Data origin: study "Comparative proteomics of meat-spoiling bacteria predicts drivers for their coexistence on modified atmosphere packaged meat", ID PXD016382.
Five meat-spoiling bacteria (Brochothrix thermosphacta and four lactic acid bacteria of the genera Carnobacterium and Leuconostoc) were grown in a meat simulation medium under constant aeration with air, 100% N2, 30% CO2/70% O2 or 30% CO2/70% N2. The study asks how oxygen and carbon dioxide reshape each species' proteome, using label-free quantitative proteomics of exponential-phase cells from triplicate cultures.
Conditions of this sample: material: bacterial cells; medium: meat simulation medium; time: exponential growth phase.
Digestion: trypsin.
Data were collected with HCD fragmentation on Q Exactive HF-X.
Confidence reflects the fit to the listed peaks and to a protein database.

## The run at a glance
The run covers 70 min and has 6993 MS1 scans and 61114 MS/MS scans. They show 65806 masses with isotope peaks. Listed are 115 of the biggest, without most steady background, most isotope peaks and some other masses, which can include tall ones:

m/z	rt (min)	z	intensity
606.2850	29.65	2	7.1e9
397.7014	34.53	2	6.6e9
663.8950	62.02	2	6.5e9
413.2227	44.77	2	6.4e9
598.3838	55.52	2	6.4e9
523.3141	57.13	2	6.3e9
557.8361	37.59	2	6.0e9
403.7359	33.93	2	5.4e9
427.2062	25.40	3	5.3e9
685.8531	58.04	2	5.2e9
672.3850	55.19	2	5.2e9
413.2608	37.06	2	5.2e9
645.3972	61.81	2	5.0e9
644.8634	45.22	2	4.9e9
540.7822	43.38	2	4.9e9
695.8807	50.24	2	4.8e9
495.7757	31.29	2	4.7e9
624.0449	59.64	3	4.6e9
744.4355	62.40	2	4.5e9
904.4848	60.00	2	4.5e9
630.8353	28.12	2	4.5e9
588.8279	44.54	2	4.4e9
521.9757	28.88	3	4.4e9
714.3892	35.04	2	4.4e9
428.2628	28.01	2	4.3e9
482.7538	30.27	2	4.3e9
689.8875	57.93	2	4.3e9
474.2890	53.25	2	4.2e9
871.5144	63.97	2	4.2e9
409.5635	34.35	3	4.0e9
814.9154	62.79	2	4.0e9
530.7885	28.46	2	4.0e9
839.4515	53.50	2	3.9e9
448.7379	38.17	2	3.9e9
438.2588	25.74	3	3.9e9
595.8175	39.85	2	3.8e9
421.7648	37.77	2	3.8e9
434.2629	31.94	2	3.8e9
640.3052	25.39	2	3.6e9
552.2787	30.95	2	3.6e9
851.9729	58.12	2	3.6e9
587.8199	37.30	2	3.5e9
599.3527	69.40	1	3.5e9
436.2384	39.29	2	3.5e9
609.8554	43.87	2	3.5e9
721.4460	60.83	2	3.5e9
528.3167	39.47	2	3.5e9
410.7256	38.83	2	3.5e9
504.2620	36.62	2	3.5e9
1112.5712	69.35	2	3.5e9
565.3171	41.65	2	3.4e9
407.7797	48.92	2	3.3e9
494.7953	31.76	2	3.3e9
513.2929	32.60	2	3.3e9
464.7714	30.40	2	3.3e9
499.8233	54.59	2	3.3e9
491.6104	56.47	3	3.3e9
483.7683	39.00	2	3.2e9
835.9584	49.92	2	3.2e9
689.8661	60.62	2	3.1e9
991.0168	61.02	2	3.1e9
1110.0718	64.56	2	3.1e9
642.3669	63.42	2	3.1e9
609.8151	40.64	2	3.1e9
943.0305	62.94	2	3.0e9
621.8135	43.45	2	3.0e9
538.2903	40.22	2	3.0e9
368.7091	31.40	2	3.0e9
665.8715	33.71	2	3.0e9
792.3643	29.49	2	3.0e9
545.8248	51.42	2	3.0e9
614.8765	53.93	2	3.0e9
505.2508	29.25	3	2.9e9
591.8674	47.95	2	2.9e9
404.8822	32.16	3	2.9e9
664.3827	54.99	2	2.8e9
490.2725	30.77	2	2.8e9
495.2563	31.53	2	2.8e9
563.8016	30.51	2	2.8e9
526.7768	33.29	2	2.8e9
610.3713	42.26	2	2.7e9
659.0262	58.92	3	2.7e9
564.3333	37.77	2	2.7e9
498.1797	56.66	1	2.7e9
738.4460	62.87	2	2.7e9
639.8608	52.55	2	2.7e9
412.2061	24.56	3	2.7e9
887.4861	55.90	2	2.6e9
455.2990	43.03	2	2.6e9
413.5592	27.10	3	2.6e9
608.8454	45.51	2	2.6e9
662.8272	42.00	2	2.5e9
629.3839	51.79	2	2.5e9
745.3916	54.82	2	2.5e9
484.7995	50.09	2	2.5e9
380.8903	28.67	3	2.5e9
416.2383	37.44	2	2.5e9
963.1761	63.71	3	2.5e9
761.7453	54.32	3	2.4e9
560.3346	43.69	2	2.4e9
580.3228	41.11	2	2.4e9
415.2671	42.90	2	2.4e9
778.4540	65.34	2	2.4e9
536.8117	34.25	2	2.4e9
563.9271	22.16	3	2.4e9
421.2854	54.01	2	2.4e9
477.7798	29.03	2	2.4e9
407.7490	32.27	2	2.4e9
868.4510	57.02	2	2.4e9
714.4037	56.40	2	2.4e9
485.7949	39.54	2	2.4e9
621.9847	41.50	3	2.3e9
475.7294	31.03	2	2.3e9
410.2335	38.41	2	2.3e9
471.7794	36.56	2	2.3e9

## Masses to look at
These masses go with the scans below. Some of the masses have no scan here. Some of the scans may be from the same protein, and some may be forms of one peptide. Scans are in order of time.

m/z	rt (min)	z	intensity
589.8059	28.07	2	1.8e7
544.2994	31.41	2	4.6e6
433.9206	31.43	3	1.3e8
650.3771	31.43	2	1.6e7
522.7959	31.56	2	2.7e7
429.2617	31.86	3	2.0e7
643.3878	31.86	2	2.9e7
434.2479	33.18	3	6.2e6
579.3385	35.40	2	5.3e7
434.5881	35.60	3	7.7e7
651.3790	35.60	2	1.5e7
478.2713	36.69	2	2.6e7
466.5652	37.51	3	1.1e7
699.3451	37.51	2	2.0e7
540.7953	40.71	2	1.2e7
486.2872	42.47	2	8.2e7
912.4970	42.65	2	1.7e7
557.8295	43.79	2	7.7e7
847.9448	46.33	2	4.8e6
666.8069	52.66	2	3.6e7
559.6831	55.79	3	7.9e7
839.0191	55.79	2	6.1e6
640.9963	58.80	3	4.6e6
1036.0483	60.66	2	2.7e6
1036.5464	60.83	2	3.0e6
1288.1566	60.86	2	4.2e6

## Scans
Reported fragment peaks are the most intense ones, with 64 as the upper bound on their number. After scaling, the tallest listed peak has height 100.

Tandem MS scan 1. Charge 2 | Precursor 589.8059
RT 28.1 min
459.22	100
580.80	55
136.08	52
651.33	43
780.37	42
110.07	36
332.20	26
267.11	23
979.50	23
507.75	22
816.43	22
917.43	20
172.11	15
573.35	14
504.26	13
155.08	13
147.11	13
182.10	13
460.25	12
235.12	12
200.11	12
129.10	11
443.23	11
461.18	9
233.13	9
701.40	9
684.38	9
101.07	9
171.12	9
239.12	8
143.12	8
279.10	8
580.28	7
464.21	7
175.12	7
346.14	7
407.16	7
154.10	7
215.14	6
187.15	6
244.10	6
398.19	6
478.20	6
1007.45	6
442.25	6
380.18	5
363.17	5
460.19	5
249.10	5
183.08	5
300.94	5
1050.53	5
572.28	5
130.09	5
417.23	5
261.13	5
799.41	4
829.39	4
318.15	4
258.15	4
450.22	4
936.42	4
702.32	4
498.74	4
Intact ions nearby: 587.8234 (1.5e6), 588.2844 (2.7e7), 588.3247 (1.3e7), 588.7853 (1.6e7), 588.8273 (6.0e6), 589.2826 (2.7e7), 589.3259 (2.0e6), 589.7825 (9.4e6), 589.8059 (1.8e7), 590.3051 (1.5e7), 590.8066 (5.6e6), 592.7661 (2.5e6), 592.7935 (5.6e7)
Ranked matches:
1) QAYDQIQGQK (prob. 0.90)
Marked peaks:
a1 101.07
y1-18 129.10
y1-17 130.09
Y immonium 136.08
y1 147.11
a2 172.11
b2-18 182.10
b2-17 183.08
b2 200.11
DQ internal 244.10
y2-17 258.15
YD internal 279.10
y3 332.20
b3-17 346.14
b3 363.17
YDQ internal 407.16
y4-18 442.25
y4-17 443.23
b4-18 460.19
y4 460.25
b4-17 461.18
b4 478.20
y5 573.35
p-18^2 580.80
y6-17 684.38
y6 701.40
b6-17 702.32
y7-17 799.41
y7 816.43
b7-18 829.39
y8 979.50
y9 1050.53

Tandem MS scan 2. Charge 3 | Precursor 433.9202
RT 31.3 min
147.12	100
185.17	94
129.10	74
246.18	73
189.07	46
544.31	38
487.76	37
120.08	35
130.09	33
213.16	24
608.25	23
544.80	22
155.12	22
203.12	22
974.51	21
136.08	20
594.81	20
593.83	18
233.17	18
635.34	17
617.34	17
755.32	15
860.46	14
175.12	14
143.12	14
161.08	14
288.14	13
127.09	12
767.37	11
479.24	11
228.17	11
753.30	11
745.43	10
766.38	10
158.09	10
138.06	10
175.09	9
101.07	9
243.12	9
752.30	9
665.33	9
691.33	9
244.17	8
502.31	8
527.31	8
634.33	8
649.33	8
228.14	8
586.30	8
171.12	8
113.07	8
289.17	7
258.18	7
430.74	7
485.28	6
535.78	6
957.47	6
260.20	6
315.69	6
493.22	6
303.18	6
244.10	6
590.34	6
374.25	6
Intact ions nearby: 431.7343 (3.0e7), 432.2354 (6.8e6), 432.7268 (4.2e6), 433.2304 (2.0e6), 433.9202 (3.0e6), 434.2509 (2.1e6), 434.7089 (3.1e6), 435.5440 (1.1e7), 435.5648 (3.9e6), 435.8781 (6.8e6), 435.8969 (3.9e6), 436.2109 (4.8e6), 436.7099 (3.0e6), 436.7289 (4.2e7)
Ranked matches:
1) IVINDKDQNLK (prob. 0.99)
Marked peaks:
Q immonium 101.07
y1-18 129.10
y1-17 130.09
y1 147.12
a2 185.17
b2 213.16
y2 260.20
y3 374.25
y7^2 430.74
y8-17^2 479.24
y4-17 485.28
y8^2 487.76
y4 502.31
y9-17^2 535.78
y10^2 593.83
y5 617.34
y6 745.43
y7 860.46
y8-17 957.47
y8 974.51

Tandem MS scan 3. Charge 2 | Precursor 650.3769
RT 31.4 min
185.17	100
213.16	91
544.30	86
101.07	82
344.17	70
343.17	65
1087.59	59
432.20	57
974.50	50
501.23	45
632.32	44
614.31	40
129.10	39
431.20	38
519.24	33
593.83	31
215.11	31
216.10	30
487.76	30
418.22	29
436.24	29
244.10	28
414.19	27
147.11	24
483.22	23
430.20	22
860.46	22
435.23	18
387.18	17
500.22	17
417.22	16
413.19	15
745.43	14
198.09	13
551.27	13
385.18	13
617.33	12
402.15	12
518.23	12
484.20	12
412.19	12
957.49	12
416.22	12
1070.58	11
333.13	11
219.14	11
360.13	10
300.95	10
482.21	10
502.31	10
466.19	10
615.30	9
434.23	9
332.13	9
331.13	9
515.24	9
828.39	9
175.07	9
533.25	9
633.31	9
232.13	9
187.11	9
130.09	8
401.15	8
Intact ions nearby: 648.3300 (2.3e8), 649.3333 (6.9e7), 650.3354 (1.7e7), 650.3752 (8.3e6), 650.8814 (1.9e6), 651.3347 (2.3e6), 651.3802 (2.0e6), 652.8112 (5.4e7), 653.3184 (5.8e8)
Same neutral mass as scan 2, at another charge and at about the same time. The peaks in common include that scan's y1, y4, y5, y6, y7, y8, y8^2 and y10^2.
Ranked matches:
1) IVINDKDQNLK (prob. 0.99)
Marked peaks:
Q immonium 101.07
y1-18 129.10
y1-17 130.09
y1 147.11
a2 185.17
b2 213.16
IND internal 343.17
y8^2 487.76
y4 502.31
y9^2 544.30
y10^2 593.83
y5 617.33
y6 745.43
y7 860.46
y8-17 957.49
y8 974.50
y9 1087.59

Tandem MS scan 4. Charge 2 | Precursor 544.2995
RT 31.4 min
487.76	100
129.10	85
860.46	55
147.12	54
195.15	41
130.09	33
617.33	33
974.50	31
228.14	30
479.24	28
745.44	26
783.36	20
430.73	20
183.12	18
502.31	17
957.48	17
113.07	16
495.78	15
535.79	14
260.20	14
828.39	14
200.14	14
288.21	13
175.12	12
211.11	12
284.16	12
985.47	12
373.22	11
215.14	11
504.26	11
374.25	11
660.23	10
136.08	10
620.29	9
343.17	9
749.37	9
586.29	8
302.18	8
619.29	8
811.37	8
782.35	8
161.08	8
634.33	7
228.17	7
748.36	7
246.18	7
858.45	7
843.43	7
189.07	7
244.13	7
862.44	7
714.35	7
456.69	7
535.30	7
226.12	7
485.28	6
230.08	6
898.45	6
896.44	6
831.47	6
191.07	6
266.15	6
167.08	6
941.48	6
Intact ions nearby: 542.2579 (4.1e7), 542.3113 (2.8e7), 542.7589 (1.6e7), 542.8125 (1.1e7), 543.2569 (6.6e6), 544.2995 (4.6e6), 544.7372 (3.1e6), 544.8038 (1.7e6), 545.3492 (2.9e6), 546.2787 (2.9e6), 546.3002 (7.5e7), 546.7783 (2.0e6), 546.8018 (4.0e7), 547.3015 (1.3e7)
Compared with scan 2, this peptide measures about 212.15 Da lighter. The two peak together, so the shorter may have broken off the longer in the ion source. Shared peaks include scan 2's y3, y4, y5, y6, y7, y7^2, y8 and y8^2.
Ranked matches:
1) INDKDQNLK (prob. 0.99)
Marked peaks:
y1-18 129.10
y1-17 130.09
y1 147.12
a2 200.14
b2-17 211.11
b2 228.14
ND internal 230.08
DK internal 244.13
y2 260.20
b3 343.17
y6^2 373.22
y3 374.25
y7^2 430.73
y8-17^2 479.24
y4-17 485.28
y8^2 487.76
y4 502.31
p-17^2 535.79
b5 586.29
y5 617.33
b6 714.35
y6 745.44
b7-17 811.37
b7 828.39
y7-17 843.43
y7 860.46
b8 941.48
y8-17 957.48
y8 974.50

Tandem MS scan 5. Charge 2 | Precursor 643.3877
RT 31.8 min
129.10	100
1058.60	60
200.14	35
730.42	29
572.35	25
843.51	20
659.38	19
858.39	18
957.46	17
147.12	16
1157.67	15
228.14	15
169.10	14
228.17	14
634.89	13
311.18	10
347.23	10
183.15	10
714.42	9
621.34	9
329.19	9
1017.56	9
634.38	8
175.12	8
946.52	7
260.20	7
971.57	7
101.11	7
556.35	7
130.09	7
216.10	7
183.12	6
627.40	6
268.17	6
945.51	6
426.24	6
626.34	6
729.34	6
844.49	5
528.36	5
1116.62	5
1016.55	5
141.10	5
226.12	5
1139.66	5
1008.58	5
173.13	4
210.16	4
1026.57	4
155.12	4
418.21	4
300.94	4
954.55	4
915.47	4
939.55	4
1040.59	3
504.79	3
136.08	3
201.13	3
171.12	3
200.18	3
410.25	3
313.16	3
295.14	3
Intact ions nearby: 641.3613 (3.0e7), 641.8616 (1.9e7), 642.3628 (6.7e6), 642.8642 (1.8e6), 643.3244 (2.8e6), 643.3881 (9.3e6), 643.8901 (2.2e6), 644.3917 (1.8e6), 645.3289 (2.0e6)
Ranked matches:
1) KVSQLASPQSLK (prob. 0.99)
Marked peaks:
a1 101.11
y1-18 129.10
y1-17 130.09
y1 147.12
SL-28 internal 173.13
SL-18 internal 183.12
a2 200.18
SL internal 201.13
b2-18 210.16
SQ internal 216.10
PQ internal 226.12
b2 228.17
y2 260.20
SPQ-18 internal 295.14
SQL-18 internal 311.18
SPQ internal 313.16
SQL internal 329.19
y3 347.23
b4-17 426.24
b10-18^2 504.79
a5 528.36
b5 556.35
y5 572.35
b6 627.40
p-18^2 634.38
y6 659.38
b7 714.42
y7 730.42
y8 843.51
b9 939.55
y9-17 954.55
y9 971.57
b10 1026.57
y10-18 1040.59
y10 1058.60
b11 1139.66
y11 1157.67

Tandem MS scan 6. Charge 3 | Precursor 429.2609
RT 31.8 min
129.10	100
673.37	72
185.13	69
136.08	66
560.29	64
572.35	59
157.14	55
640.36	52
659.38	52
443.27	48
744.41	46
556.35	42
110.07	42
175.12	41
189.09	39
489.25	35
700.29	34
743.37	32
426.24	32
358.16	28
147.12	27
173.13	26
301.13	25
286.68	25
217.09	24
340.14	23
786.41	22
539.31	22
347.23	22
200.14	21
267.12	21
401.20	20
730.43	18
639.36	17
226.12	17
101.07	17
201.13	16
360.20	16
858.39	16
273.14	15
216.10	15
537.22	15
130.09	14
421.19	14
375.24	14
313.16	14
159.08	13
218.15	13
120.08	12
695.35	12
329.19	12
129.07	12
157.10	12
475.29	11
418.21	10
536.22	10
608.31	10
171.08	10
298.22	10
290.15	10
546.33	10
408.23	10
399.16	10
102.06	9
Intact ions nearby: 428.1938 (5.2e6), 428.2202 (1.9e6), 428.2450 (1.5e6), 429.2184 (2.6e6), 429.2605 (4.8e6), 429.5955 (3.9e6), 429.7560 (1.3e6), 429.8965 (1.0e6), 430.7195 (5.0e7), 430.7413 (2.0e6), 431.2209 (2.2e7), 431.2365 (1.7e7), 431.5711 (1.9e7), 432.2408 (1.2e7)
Same neutral mass as scan 5, at another charge and at about the same time. Recurring here: that scan's b5, y1, y3, y5, y6 and y7.
Ranked matches:
1) KVSQLASPQSLK (prob. 0.99)
Marked peaks:
Q immonium 101.07
y1-18 129.10
y1-17 130.09
y1 147.12
y5^2 286.68
SPQ internal 313.16
SQL internal 329.19
y3 347.23
b4-17 426.24
b4 443.27
y4 475.29
b5 556.35
y5 572.35
y6 659.38
y7 730.43
Probable co-eluting peptide: IALAEANR [z=2] - y1 175.12, b2 185.13, b3 298.22, y3 360.20, y4 489.25, y5 560.29, y6 673.37, y7 744.41

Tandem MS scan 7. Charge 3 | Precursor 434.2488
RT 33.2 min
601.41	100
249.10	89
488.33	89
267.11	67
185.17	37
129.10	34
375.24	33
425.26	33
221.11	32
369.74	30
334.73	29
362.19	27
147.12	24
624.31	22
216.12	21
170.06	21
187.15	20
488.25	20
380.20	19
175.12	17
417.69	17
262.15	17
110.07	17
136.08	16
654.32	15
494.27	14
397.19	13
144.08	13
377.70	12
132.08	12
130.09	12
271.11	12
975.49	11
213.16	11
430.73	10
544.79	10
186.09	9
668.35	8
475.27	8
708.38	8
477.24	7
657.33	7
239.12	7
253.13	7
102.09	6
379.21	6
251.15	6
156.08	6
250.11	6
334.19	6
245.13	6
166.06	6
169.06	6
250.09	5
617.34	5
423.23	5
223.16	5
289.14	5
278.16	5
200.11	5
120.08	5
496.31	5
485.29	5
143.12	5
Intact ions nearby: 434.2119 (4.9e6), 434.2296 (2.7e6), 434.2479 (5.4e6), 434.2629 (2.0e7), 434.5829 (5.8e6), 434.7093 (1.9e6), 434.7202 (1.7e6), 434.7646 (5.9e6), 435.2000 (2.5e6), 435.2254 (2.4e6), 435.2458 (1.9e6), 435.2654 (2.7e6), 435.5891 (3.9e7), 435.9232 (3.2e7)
Relative to scan 3, the neutral mass is about 0.99 Da heavier. Shared peaks include scan 3's b2, y1 and y5. Moved by the same mass, divided by the ion's charge: that scan's y8 to 975.49, y8^2 to 488.25, y9^2 to 544.79.
Ranked matches:
1) IVIN[Deamidated]DKDQNLK (prob. 0.80)
Marked peaks:
y1-18 129.10
y1-17 130.09
y1 147.12
a2 185.17
b2 213.16
b6-17^2 334.19
y7^2 430.73
y8^2 488.25
y9^2 544.79
y5 617.34
y8 975.49

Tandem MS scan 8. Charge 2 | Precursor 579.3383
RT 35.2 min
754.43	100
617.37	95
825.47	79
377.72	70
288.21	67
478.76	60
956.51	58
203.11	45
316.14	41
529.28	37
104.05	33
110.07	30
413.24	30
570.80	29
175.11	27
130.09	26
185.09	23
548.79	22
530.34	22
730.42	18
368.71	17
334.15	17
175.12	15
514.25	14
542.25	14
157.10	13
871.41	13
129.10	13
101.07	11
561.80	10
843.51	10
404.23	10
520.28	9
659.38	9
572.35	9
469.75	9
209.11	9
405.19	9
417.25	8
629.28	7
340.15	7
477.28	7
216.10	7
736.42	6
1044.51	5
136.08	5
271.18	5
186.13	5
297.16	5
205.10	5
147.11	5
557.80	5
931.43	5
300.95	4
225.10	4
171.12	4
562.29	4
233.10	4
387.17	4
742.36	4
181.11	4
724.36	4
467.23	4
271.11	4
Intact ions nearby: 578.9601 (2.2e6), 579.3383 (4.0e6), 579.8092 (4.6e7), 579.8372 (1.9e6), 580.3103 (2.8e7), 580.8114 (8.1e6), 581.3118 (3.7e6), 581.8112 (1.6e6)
Against scan 5, the neutral mass is about 128.10 Da lighter. The peaks in common include that scan's y1, y5, y6 and y7.
Ranked matches:
1) VSQLASPQSLK (prob. 0.90)
Marked peaks:
y1-17 130.09
y1 147.11
b3-18 297.16
y8-18^2 413.24
y9-18^2 477.28
y5 572.35
y6 659.38
y7 730.42
y8-18 825.47

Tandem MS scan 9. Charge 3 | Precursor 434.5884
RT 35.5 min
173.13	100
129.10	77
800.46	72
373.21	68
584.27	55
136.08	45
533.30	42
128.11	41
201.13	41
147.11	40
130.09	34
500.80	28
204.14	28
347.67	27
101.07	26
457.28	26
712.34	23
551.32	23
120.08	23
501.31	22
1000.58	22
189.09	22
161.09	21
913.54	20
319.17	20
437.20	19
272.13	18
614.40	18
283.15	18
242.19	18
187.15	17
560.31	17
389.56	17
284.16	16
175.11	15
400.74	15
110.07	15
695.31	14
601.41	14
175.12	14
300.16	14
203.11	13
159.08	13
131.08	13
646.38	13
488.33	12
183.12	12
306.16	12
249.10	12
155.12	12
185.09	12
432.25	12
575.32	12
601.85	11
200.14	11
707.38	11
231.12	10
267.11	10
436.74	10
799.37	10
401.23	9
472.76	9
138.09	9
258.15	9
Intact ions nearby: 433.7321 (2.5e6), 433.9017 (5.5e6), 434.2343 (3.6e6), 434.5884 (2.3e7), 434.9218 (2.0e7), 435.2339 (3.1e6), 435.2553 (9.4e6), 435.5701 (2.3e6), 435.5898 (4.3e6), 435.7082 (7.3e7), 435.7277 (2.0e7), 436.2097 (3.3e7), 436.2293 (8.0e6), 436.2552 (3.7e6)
Ranked matches:
1) VTTSLGELKPEK (prob. 0.99)
Marked peaks:
y1-18 129.10
y1-17 130.09
y1 147.11
a2 173.13
b2-18 183.12
b2 201.13
y2-18 258.15
b3-18 284.16
LGE internal 300.16
y3 373.21
y7^2 400.74
y8^2 457.28
y9^2 500.80
y4 501.31
y10^2 551.32
y11^2 601.85
y5 614.40
y7 800.46
y8 913.54
y9 1000.58

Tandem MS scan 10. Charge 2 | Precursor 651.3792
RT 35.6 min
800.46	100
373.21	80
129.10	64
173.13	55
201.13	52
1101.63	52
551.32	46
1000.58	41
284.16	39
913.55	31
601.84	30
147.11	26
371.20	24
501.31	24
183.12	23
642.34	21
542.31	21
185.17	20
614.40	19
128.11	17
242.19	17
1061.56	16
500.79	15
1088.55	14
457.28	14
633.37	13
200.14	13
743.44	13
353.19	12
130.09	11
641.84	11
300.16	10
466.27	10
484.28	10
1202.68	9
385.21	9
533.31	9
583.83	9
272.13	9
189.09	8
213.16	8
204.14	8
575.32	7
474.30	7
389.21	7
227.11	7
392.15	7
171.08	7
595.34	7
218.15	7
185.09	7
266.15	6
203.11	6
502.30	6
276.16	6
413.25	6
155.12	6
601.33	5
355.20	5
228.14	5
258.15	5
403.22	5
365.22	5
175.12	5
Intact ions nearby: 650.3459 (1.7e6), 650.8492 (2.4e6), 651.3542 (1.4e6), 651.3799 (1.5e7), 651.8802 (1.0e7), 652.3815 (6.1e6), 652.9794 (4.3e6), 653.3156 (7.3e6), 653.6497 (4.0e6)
The same neutral mass as scan 9, at another charge and at about the same time. Recurring here: scan 9's y5, y7, y8, y8^2, y9, y9^2, y10^2 and y11^2.
Ranked matches:
1) VTTSLGELKPEK (prob. 0.99)
Marked peaks:
y1-18 129.10
y1-17 130.09
y1 147.11
TS-18 internal 171.08
a2 173.13
b2-18 183.12
TT-18 internal 185.09
TS internal 189.09
b2 201.13
TT internal 203.11
PE internal 227.11
LK internal 242.19
y2-18 258.15
y2 276.16
b3-18 284.16
LGE internal 300.16
y3-18 355.20
b4-18 371.20
y3 373.21
b4 389.21
TTSL internal 403.22
LGEL internal 413.25
y8^2 457.28
b5-18 484.28
y9^2 500.79
y4 501.31
y10-18^2 542.31
y10^2 551.32
y11^2 601.84
y5 614.40
y6 743.44
y7 800.46
y8 913.55
y9 1000.58
y10 1101.63
y11 1202.68

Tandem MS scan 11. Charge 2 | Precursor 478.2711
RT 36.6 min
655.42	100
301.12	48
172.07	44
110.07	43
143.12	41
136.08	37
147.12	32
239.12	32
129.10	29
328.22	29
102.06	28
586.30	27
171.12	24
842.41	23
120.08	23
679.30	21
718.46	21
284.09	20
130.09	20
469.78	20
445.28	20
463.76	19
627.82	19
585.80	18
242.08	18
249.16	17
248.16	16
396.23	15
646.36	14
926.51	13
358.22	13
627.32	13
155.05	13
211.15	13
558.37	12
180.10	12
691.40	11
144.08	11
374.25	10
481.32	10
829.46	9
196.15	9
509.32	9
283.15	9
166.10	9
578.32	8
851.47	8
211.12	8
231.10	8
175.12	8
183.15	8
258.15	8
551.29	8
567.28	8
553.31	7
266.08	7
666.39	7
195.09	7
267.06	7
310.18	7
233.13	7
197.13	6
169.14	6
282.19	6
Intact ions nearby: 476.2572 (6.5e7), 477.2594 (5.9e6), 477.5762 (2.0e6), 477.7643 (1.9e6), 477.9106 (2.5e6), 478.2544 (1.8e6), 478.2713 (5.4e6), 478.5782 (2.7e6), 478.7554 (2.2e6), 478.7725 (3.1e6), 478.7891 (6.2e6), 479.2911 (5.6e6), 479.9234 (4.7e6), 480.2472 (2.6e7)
Ranked matches:
1) NGEPLANLK (prob. 0.99)
Marked peaks:
E immonium 102.06
y1-18 129.10
y1-17 130.09
a2 144.08
y1 147.12
b2-17 155.05
b2 172.07
PLA internal 282.19
b3-17 284.09
b3 301.12
y6^2 328.22
y3 374.25
PLAN internal 396.23
y4 445.28
PLANL internal 509.32
y5 558.37
y6 655.42

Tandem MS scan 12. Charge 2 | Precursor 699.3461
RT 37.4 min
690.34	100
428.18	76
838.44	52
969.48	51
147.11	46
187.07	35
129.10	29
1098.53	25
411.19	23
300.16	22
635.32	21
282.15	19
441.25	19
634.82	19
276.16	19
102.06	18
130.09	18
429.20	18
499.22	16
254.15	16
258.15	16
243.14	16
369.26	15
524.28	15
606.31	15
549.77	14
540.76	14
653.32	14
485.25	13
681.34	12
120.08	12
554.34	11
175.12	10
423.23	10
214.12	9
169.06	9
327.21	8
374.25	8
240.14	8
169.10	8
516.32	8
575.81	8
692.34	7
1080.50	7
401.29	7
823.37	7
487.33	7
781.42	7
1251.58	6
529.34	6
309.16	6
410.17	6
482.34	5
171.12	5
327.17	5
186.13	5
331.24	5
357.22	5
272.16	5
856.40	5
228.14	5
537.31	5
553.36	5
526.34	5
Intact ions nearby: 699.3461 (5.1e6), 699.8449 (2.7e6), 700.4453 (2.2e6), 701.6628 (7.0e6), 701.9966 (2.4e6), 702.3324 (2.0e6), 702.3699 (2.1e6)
Ranked matches:
1) EGLEMGKETFEK (prob. 0.99)
Marked peaks:
a1 102.06
F immonium 120.08
y1-18 129.10
y1-17 130.09
y1 147.11
b2-18 169.06
GL internal 171.12
GK internal 186.13
b2 187.07
LE internal 243.14
y2-18 258.15
a3 272.16
y2 276.16
b3-18 282.15
b3 300.16
b4-18 411.19
y3 423.23
b4 429.20
y8^2 485.25
y4 524.28
y9-18^2 540.76
y9^2 549.77
y10^2 606.31
y11^2 634.82
y5-18 635.32
y5 653.32
p-18^2 690.34
y6 781.42
y7 838.44
b8-18 856.40
y8 969.48
y9 1098.53
b11 1251.58

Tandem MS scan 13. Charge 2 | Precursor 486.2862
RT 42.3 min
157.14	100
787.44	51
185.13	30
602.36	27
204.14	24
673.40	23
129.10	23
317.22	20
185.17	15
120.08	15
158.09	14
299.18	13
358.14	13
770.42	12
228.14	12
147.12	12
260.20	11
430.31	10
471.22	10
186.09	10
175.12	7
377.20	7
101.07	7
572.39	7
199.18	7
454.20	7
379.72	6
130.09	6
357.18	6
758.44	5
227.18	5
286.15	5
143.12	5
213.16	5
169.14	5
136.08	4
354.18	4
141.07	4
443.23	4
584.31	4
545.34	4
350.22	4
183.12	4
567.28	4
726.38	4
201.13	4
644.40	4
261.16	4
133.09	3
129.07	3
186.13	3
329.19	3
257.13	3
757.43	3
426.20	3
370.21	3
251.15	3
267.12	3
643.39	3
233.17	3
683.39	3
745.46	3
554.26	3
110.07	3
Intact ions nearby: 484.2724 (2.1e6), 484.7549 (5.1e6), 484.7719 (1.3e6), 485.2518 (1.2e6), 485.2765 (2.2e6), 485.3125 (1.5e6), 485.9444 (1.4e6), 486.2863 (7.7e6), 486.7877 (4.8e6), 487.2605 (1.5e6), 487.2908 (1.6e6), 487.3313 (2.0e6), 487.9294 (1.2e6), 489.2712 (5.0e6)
Ranked matches:
1) ALNAGDIIGK (prob. 0.99)
Marked peaks:
AG-28 internal 101.07
AG internal 129.07
y1-18 129.10
y1-17 130.09
y1 147.12
a2 157.14
NA-28 internal 158.09
b2 185.13
NA internal 186.09
y2-18 186.13
II-28 internal 199.18
y2 204.14
II internal 227.18
LN internal 228.14
GDI internal 286.15
b3 299.18
y3 317.22
AGDI internal 357.18
NAGD internal 358.14
b4 370.21
y4 430.31
y5 545.34
y6 602.36
y7 673.40
y8-17 770.42
y8 787.44

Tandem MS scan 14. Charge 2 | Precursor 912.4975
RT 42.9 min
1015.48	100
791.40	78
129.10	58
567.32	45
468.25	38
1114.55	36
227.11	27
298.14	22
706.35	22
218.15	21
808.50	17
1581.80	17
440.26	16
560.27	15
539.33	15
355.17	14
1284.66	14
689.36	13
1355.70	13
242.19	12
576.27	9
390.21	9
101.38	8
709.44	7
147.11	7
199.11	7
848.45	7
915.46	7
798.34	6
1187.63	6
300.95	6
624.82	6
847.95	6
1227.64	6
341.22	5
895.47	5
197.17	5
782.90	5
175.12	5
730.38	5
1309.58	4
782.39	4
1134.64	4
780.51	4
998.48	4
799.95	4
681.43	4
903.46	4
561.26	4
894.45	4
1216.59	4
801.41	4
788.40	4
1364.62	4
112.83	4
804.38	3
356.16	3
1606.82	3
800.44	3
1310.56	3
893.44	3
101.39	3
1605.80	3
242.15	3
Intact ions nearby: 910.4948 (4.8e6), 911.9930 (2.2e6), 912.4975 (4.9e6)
Ranked matches:
1) KIPEAGIVPNDLGEGDAK at M+1 (prob. 0.99)
Marked peaks:
y1-18 129.10
y1 147.11
PE-28 internal 199.11
y2 218.15
PE internal 227.11
AGI internal 242.15
b2 242.19
PEA internal 298.14
AGIV internal 341.22
PEAG internal 355.17
y4 390.21
PEAGI internal 468.25
b5 539.33
PEAGIV internal 567.32
y6 576.27
a7 681.43
y7 689.36
b7 709.44
a8 780.51
y16-18^2 782.39
y16-17^2 782.90
y16^2 791.40
y8 804.38
b8 808.50
y17^2 847.95
y17^2 isotope 848.45
y10 1015.48
y11 1114.55
b11 1134.64
y12 1227.64
y13 1284.66
y14 1355.70
y16 1581.80

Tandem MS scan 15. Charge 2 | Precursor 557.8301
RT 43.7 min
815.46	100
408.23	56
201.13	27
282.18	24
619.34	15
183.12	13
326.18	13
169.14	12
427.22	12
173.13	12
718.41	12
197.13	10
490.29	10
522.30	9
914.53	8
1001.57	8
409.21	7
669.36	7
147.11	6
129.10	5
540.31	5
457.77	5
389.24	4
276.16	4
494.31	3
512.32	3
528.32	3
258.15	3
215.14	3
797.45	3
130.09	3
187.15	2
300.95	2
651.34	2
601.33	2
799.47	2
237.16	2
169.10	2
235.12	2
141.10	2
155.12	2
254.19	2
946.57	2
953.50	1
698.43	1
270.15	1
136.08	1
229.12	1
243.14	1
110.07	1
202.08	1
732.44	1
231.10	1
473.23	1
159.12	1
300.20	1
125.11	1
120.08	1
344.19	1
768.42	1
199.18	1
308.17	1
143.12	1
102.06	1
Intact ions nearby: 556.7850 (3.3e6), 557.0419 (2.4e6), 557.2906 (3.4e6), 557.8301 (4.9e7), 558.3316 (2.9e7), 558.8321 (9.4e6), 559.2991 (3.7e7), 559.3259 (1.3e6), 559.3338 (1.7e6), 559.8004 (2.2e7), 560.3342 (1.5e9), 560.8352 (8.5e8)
Ranked matches:
1) LSVPVETIEK (prob. 0.99)
Marked peaks:
E immonium 102.06
y1-18 129.10
y1-17 130.09
y1 147.11
VP-28 internal 169.14
a2 173.13
b2-18 183.12
TI-28 internal 187.15
VP internal 197.13
b2 201.13
TI internal 215.14
VE internal 229.12
ET internal 231.10
IE internal 243.14
y2-18 258.15
y2 276.16
b3-18 282.18
b3 300.20
PVE-18 internal 308.17
PVE internal 326.18
ETI internal 344.19
y3 389.24
y7^2 408.23
PVET internal 427.22
y8^2 457.77
ETIE internal 473.23
y4 490.29
PVETI internal 540.31
y5-18 601.33
y5 619.34
PVETIE internal 669.36
y6 718.41
y7-18 797.45
y7 815.46
y8 914.53
y9 1001.57

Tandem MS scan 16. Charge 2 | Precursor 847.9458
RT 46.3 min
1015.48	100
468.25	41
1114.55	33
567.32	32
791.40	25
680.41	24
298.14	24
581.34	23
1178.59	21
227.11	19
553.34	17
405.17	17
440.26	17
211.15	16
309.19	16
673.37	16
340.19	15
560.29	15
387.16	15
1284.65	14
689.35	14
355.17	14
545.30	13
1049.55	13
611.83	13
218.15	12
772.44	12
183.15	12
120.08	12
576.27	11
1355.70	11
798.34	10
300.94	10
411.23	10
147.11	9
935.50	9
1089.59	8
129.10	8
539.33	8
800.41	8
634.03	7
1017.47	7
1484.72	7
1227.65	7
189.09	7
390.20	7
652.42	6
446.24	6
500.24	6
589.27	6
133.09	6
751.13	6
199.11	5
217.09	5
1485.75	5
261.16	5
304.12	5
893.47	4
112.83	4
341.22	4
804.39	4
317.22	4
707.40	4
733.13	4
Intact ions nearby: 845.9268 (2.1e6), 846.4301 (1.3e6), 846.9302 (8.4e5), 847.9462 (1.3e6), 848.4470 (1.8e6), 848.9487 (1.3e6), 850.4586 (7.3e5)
Ranked matches:
1) IPEAGIVPNDLGEGDAK (prob. 0.99)
Marked peaks:
y1-18 129.10
y1 147.11
a2 183.15
PE-28 internal 199.11
b2 211.15
y2 218.15
PE internal 227.11
PEA internal 298.14
b3 340.19
AGIV internal 341.22
PEAG internal 355.17
y4 390.20
b4 411.23
a5 440.26
b5 468.25
a6 553.34
PEAGIV internal 567.32
y6 576.27
b6 581.34
a7 652.42
b7 680.41
y7 689.35
y16^2 791.40
y8 804.39
y10 1015.48
y11 1114.55
y12 1227.65
y13 1284.65
y14 1355.70
Probable co-eluting peptide: STDTIENYVINNANK [z=2] - b2 189.09, y2 261.16, b3 304.12, b4 405.17, y4 446.24, y5 560.29, y6 673.37, y7 772.44, y8 935.50, y9 1049.55, y10 1178.59

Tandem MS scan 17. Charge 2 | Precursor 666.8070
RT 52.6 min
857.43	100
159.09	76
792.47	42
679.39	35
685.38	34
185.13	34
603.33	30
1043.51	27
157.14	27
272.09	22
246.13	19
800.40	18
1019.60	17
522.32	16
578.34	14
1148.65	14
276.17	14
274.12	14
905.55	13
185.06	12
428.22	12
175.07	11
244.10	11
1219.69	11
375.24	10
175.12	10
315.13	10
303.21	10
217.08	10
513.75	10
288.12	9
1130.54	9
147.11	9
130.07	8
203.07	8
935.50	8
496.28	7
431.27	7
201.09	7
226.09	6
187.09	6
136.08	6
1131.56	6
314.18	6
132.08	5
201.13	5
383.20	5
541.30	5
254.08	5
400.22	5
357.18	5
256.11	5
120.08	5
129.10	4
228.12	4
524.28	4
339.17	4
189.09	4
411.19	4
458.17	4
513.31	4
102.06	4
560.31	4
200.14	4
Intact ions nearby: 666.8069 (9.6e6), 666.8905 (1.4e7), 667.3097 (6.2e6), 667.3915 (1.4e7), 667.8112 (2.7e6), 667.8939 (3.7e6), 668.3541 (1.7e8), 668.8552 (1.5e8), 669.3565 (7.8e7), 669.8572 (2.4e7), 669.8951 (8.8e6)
Ranked matches:
1) DSSWGDYFVTR (prob. 0.99)
Marked peaks:
F immonium 120.08
Y immonium 136.08
W immonium 159.09
a2 175.07
y1 175.12
b2-18 185.06
VT internal 201.13
b2 203.07
SW-28 internal 246.13
SW-18 internal 256.11
b3-18 272.09
SW internal 274.12
y2 276.17
y3 375.24
b4-18 458.17
y8-17^2 513.75
y4 522.32
y5 685.38
y6 800.40
y7 857.43
y8 1043.51
y9 1130.54
Probable co-eluting peptide: IAENLLTFQGVK [z=2] - y1 147.11, b2 185.13, y3 303.21, b3 314.18, b4 428.22, y4 431.27, b5 541.30, y5 578.34, y6 679.39, y7 792.47, y8 905.55, y9 1019.60, y10 1148.65, y11 1219.69

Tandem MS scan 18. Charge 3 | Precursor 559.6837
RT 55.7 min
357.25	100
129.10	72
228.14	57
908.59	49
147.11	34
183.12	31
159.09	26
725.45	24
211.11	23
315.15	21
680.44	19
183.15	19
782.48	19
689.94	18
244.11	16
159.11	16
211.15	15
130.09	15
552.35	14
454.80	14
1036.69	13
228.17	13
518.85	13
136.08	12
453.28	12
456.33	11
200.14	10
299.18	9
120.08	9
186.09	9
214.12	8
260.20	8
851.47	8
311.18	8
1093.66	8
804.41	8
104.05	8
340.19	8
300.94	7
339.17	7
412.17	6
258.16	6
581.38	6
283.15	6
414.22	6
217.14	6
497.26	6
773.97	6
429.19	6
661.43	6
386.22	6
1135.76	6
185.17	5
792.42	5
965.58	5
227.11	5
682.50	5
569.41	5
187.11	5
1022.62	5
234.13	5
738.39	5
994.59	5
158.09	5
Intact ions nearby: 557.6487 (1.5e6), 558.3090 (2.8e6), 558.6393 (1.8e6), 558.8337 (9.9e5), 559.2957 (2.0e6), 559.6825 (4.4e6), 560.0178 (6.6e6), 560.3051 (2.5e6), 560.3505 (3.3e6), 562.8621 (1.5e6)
Ranked matches:
1) LNAGWVKPELLVPIK (prob. 0.99)
Marked peaks:
y1-18 129.10
y1-17 130.09
y1 147.11
NA-28 internal 158.09
W immonium 159.09
PI-28 internal 183.15
NA internal 186.09
a2 200.14
b2-17 211.11
PI internal 211.15
PE internal 227.11
b2 228.14
VK internal 228.17
GW internal 244.11
y2 260.20
b3 299.18
AGW internal 315.15
b4-17 339.17
PEL internal 340.19
y3 357.25
NAGW internal 429.19
PELL internal 453.28
y8^2 454.80
y4 456.33
y9^2 518.85
PELLV internal 552.35
y5 569.41
y11^2 661.43
y6 682.50
y12^2 689.94
y13^2 725.45
y14-17^2 773.97
y14^2 782.48
y8 908.59
y9 1036.69
y10 1135.76

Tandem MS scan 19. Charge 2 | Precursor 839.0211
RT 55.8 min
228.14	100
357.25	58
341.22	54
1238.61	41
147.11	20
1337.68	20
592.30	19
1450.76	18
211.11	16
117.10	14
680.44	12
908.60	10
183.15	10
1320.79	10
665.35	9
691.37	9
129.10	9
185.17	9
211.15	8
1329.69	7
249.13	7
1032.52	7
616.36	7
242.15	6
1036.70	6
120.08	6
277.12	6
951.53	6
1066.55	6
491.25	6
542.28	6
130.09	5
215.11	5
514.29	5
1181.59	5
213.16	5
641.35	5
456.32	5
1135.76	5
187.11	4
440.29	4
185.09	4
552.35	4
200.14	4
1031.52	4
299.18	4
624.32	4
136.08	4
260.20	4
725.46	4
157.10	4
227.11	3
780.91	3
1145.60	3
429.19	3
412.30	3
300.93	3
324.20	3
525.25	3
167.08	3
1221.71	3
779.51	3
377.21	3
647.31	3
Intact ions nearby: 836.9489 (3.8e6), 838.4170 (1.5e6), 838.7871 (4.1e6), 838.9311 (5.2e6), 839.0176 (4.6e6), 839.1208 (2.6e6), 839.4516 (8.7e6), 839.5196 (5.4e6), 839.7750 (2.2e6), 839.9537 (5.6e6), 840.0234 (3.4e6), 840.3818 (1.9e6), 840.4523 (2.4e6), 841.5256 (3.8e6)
The same neutral mass as scan 18, in a different charge state and at about the same time. Shared peaks include scan 18's y1, y2, y3, y4, y8, y9, y10 and y13^2.
Ranked matches:
1) LNAGWVKPELLVPIK (prob. 0.99)
Marked peaks:
y1-18 129.10
y1-17 130.09
y1 147.11
PI-28 internal 183.15
LV-28 internal 185.17
a2 200.14
b2-17 211.11
PI internal 211.15
LV internal 213.16
PE internal 227.11
b2 228.14
y2 260.20
b3 299.18
y3 357.25
NAGW internal 429.19
y4 456.32
a5 514.29
b5-17 525.25
b5 542.28
PELLV internal 552.35
b6-17 624.32
b6 641.35
y13^2 725.46
y8 908.60
y9 1036.70
y10 1135.76
b11 1221.71
b12 1320.79
Probable co-eluting peptide: VQLVGDDLFVTNTEK [z=2] - b3 341.22, y3 377.21, b4 440.29, y4 491.25, y5 592.30, y6 691.37, y8 951.53, y9 1066.55, y10 1181.59, y11 1238.61, y12 1337.68, y13 1450.76

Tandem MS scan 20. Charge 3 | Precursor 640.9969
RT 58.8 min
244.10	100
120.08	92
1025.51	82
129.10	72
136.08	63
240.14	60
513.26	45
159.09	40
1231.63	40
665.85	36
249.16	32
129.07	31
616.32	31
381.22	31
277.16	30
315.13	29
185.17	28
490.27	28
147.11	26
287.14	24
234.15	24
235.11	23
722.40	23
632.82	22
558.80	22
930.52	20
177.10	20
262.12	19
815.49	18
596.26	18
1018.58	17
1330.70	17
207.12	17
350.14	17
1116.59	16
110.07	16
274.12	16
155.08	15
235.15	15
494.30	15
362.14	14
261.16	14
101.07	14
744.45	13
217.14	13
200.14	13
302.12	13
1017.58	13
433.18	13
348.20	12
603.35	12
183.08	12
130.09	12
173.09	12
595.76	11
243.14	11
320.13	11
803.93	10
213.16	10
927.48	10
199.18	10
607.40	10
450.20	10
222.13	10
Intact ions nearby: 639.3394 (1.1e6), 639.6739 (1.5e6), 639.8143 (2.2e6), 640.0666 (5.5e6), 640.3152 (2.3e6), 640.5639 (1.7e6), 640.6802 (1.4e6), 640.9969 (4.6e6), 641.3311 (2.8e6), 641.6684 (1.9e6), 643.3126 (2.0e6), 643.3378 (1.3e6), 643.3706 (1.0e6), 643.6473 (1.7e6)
Ranked matches:
1) AGDAYLVDWDAHLIFSK (prob. 0.99)
Marked peaks:
a2 101.07
H immonium 110.07
F immonium 120.08
b2 129.07
y1-18 129.10
y1-17 130.09
Y immonium 136.08
y1 147.11
W immonium 159.09
LV-28 internal 185.17
AY-28 internal 207.12
LV internal 213.16
y2 234.15
AY internal 235.11
b3 244.10
YL-28 internal 249.16
DW-28 internal 274.12
YL internal 277.16
a4 287.14
DW internal 302.12
b4 315.13
AYL internal 348.20
DAY internal 350.14
y3 381.22
y4 494.30
y9^2 558.80
y5 607.40
y10^2 616.32
y11^2 665.85
y12^2 722.40
y6 744.45
y13^2 803.93
y7 815.49
y8 930.52
y9 1116.59
y10 1231.63
y11 1330.70

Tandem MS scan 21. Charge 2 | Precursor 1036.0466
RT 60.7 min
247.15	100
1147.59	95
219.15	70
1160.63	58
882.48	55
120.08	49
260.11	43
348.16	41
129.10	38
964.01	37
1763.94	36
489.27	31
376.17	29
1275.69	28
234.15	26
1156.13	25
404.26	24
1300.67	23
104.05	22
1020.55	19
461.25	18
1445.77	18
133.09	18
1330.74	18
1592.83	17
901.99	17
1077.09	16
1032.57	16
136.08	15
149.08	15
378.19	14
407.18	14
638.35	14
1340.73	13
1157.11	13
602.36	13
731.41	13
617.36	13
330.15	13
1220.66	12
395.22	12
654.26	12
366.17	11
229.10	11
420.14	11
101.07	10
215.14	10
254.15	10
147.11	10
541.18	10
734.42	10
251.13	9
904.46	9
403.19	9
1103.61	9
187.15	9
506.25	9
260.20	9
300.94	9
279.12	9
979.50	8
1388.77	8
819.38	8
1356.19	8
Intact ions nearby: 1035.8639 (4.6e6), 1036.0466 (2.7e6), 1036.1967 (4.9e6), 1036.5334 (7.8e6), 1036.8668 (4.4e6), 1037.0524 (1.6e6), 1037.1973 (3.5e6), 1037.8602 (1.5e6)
Ranked matches:
1) YTTIFDGIGASTIEINDLK (prob. 0.99)
Marked peaks:
F immonium 120.08
y1-18 129.10
Y immonium 136.08
y1 147.11
y2 260.20
b3-18 348.16
b3 366.17
y4 489.27
y5 602.36
y6 731.41
y9 1032.57
y10 1103.61
y11 1160.63
y13 1330.74
y14 1445.77
y15 1592.83

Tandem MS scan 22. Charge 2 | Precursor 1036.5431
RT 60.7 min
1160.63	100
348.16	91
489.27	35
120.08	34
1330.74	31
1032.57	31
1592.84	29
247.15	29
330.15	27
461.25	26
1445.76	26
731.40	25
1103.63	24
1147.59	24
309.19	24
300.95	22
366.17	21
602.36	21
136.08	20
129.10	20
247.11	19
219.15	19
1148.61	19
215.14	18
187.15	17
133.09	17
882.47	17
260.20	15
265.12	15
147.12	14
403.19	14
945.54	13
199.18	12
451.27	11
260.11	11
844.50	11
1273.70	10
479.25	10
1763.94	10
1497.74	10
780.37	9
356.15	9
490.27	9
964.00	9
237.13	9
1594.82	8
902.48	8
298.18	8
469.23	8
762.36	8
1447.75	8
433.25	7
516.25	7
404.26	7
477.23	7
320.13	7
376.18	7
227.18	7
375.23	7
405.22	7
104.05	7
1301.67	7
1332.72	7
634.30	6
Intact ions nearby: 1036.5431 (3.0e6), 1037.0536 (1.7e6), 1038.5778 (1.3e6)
Ranked matches:
1) YTTIFDGIGASTIEINDLK at M+1 (prob. 0.99)
Marked peaks:
F immonium 120.08
y1-18 129.10
Y immonium 136.08
y1 147.12
TI-28 internal 187.15
TI internal 215.14
a2 237.13
b2-18 247.11
y2 260.20
b2 265.12
FDG internal 320.13
b3-18 348.16
b3 366.17
y3 375.23
b4-18 461.25
b4 479.25
y4 489.27
y5 602.36
y6 731.40
b7-18 780.37
y7 844.50
y8 945.54
y9 1032.57
y11 1160.63
y12 1273.70
y13 1330.74
y14 1445.76
y15 1592.84

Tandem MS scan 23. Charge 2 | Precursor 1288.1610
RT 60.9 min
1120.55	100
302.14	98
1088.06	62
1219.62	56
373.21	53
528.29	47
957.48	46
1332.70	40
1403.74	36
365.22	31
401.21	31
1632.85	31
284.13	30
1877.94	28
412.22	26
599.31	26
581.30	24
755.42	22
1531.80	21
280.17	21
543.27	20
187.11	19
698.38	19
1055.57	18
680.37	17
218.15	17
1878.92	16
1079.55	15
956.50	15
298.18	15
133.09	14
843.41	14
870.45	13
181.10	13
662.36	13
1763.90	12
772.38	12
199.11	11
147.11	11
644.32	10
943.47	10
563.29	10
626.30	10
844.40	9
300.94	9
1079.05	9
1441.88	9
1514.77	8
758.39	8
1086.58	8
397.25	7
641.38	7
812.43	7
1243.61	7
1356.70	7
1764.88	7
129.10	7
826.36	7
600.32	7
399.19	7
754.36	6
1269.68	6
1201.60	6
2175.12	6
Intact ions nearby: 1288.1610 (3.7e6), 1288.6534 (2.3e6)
Ranked matches:
1) VSDVPTVNMTQALVYSDNIYFAK (prob. 0.99)
Marked peaks:
y1-18 129.10
y1 147.11
PT-18 internal 181.10
b2 187.11
PT internal 199.11
y2 218.15
VPT-18 internal 280.17
b3-18 284.13
VPT internal 298.18
b3 302.14
y3 365.22
a4 373.21
b4 401.21
PTVN internal 412.22
y4 528.29
PTVNM internal 543.27
b6-18 581.30
b6 599.31
y5 641.38
PTVNMT internal 644.32
b7-18 680.37
b7 698.38
y6 755.42
b8 812.43
y7 870.45
b9 943.47
y8 957.48
y19-18^2 1079.05
y19-17^2 1079.55
y19^2 1088.06
y9 1120.55
y10-18 1201.60
y10 1219.62
b12 1243.61
y11 1332.70
b13 1356.70
y12 1403.74
y13-17 1514.77
y13 1531.80
y14 1632.85
y15 1763.90
y16 1877.94
y19 2175.12

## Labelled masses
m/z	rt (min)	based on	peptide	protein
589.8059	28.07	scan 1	QAYDQIQGQK	Penicillin-binding protein (A0A7Z8D0D1)
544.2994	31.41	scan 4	INDKDQNLK	Penicillin-binding protein (A0A7Z8D0D1)
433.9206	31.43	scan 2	IVINDKDQNLK	Penicillin-binding protein (A0A7Z8D0D1)
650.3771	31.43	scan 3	IVINDKDQNLK	Penicillin-binding protein (A0A7Z8D0D1)
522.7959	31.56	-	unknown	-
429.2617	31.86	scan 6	KVSQLASPQSLK	Penicillin-binding protein (A0A7Z8D0D1)
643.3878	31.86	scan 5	KVSQLASPQSLK	Penicillin-binding protein (A0A7Z8D0D1)
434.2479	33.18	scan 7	IVIN[Deamidated]DKDQNLK (uncertain)	Penicillin-binding protein (A0A7Z8D0D1), if the peptide is right
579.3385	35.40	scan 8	VSQLASPQSLK	Penicillin-binding protein (A0A7Z8D0D1)
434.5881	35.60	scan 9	VTTSLGELKPEK	Penicillin-binding protein (A0A7Z8D0D1)
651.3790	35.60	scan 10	VTTSLGELKPEK	Penicillin-binding protein (A0A7Z8D0D1)
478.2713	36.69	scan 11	NGEPLANLK	Penicillin-binding protein (A0A7Z8D0D1)
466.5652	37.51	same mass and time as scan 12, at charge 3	EGLEMGKETFEK	Penicillin-binding protein (A0A7Z8D0D1)
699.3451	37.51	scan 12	EGLEMGKETFEK	Penicillin-binding protein (A0A7Z8D0D1)
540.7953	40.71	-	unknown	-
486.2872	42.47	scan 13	ALNAGDIIGK	Penicillin-binding protein (A0A7Z8D0D1)
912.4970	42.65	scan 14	KIPEAGIVPNDLGEGDAK at M+1	Penicillin-binding protein (A0A7Z8D0D1)
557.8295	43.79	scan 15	LSVPVETIEK	Penicillin-binding protein (A0A7Z8D0D1)
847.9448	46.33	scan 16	IPEAGIVPNDLGEGDAK	Penicillin-binding protein (A0A7Z8D0D1)
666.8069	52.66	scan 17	DSSWGDYFVTR	Penicillin-binding protein (A0A7Z8D0D1)
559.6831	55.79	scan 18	LNAGWVKPELLVPIK	Penicillin-binding protein (A0A7Z8D0D1)
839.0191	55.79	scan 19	LNAGWVKPELLVPIK	Penicillin-binding protein (A0A7Z8D0D1)
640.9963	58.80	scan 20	AGDAYLVDWDAHLIFSK	Penicillin-binding protein (A0A7Z8D0D1)
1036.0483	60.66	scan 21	YTTIFDGIGASTIEINDLK	Penicillin-binding protein (A0A7Z8D0D1)
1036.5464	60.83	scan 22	YTTIFDGIGASTIEINDLK at M+1	Penicillin-binding protein (A0A7Z8D0D1)
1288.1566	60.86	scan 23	VSDVPTVNMTQALVYSDNIYFAK	Penicillin-binding protein (A0A7Z8D0D1)

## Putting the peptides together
- Scans 1, 2, 3, 4, 5, 6, 8, 9, 10, 11, 12, 13, 14, 15, 16, 17, 18, 19, 20, 21, 22 and 23: 17 peptides of Penicillin-binding protein (CKN69_01585, A0A7Z8D0D1). These scans cover residues 66-77, 90-108, 126-137, 145-161, 184-210, 221-230, 232-246, 295-304, 323-333, 358-367 and 458-503 of its 677 residues. Scan 7 may belong here too.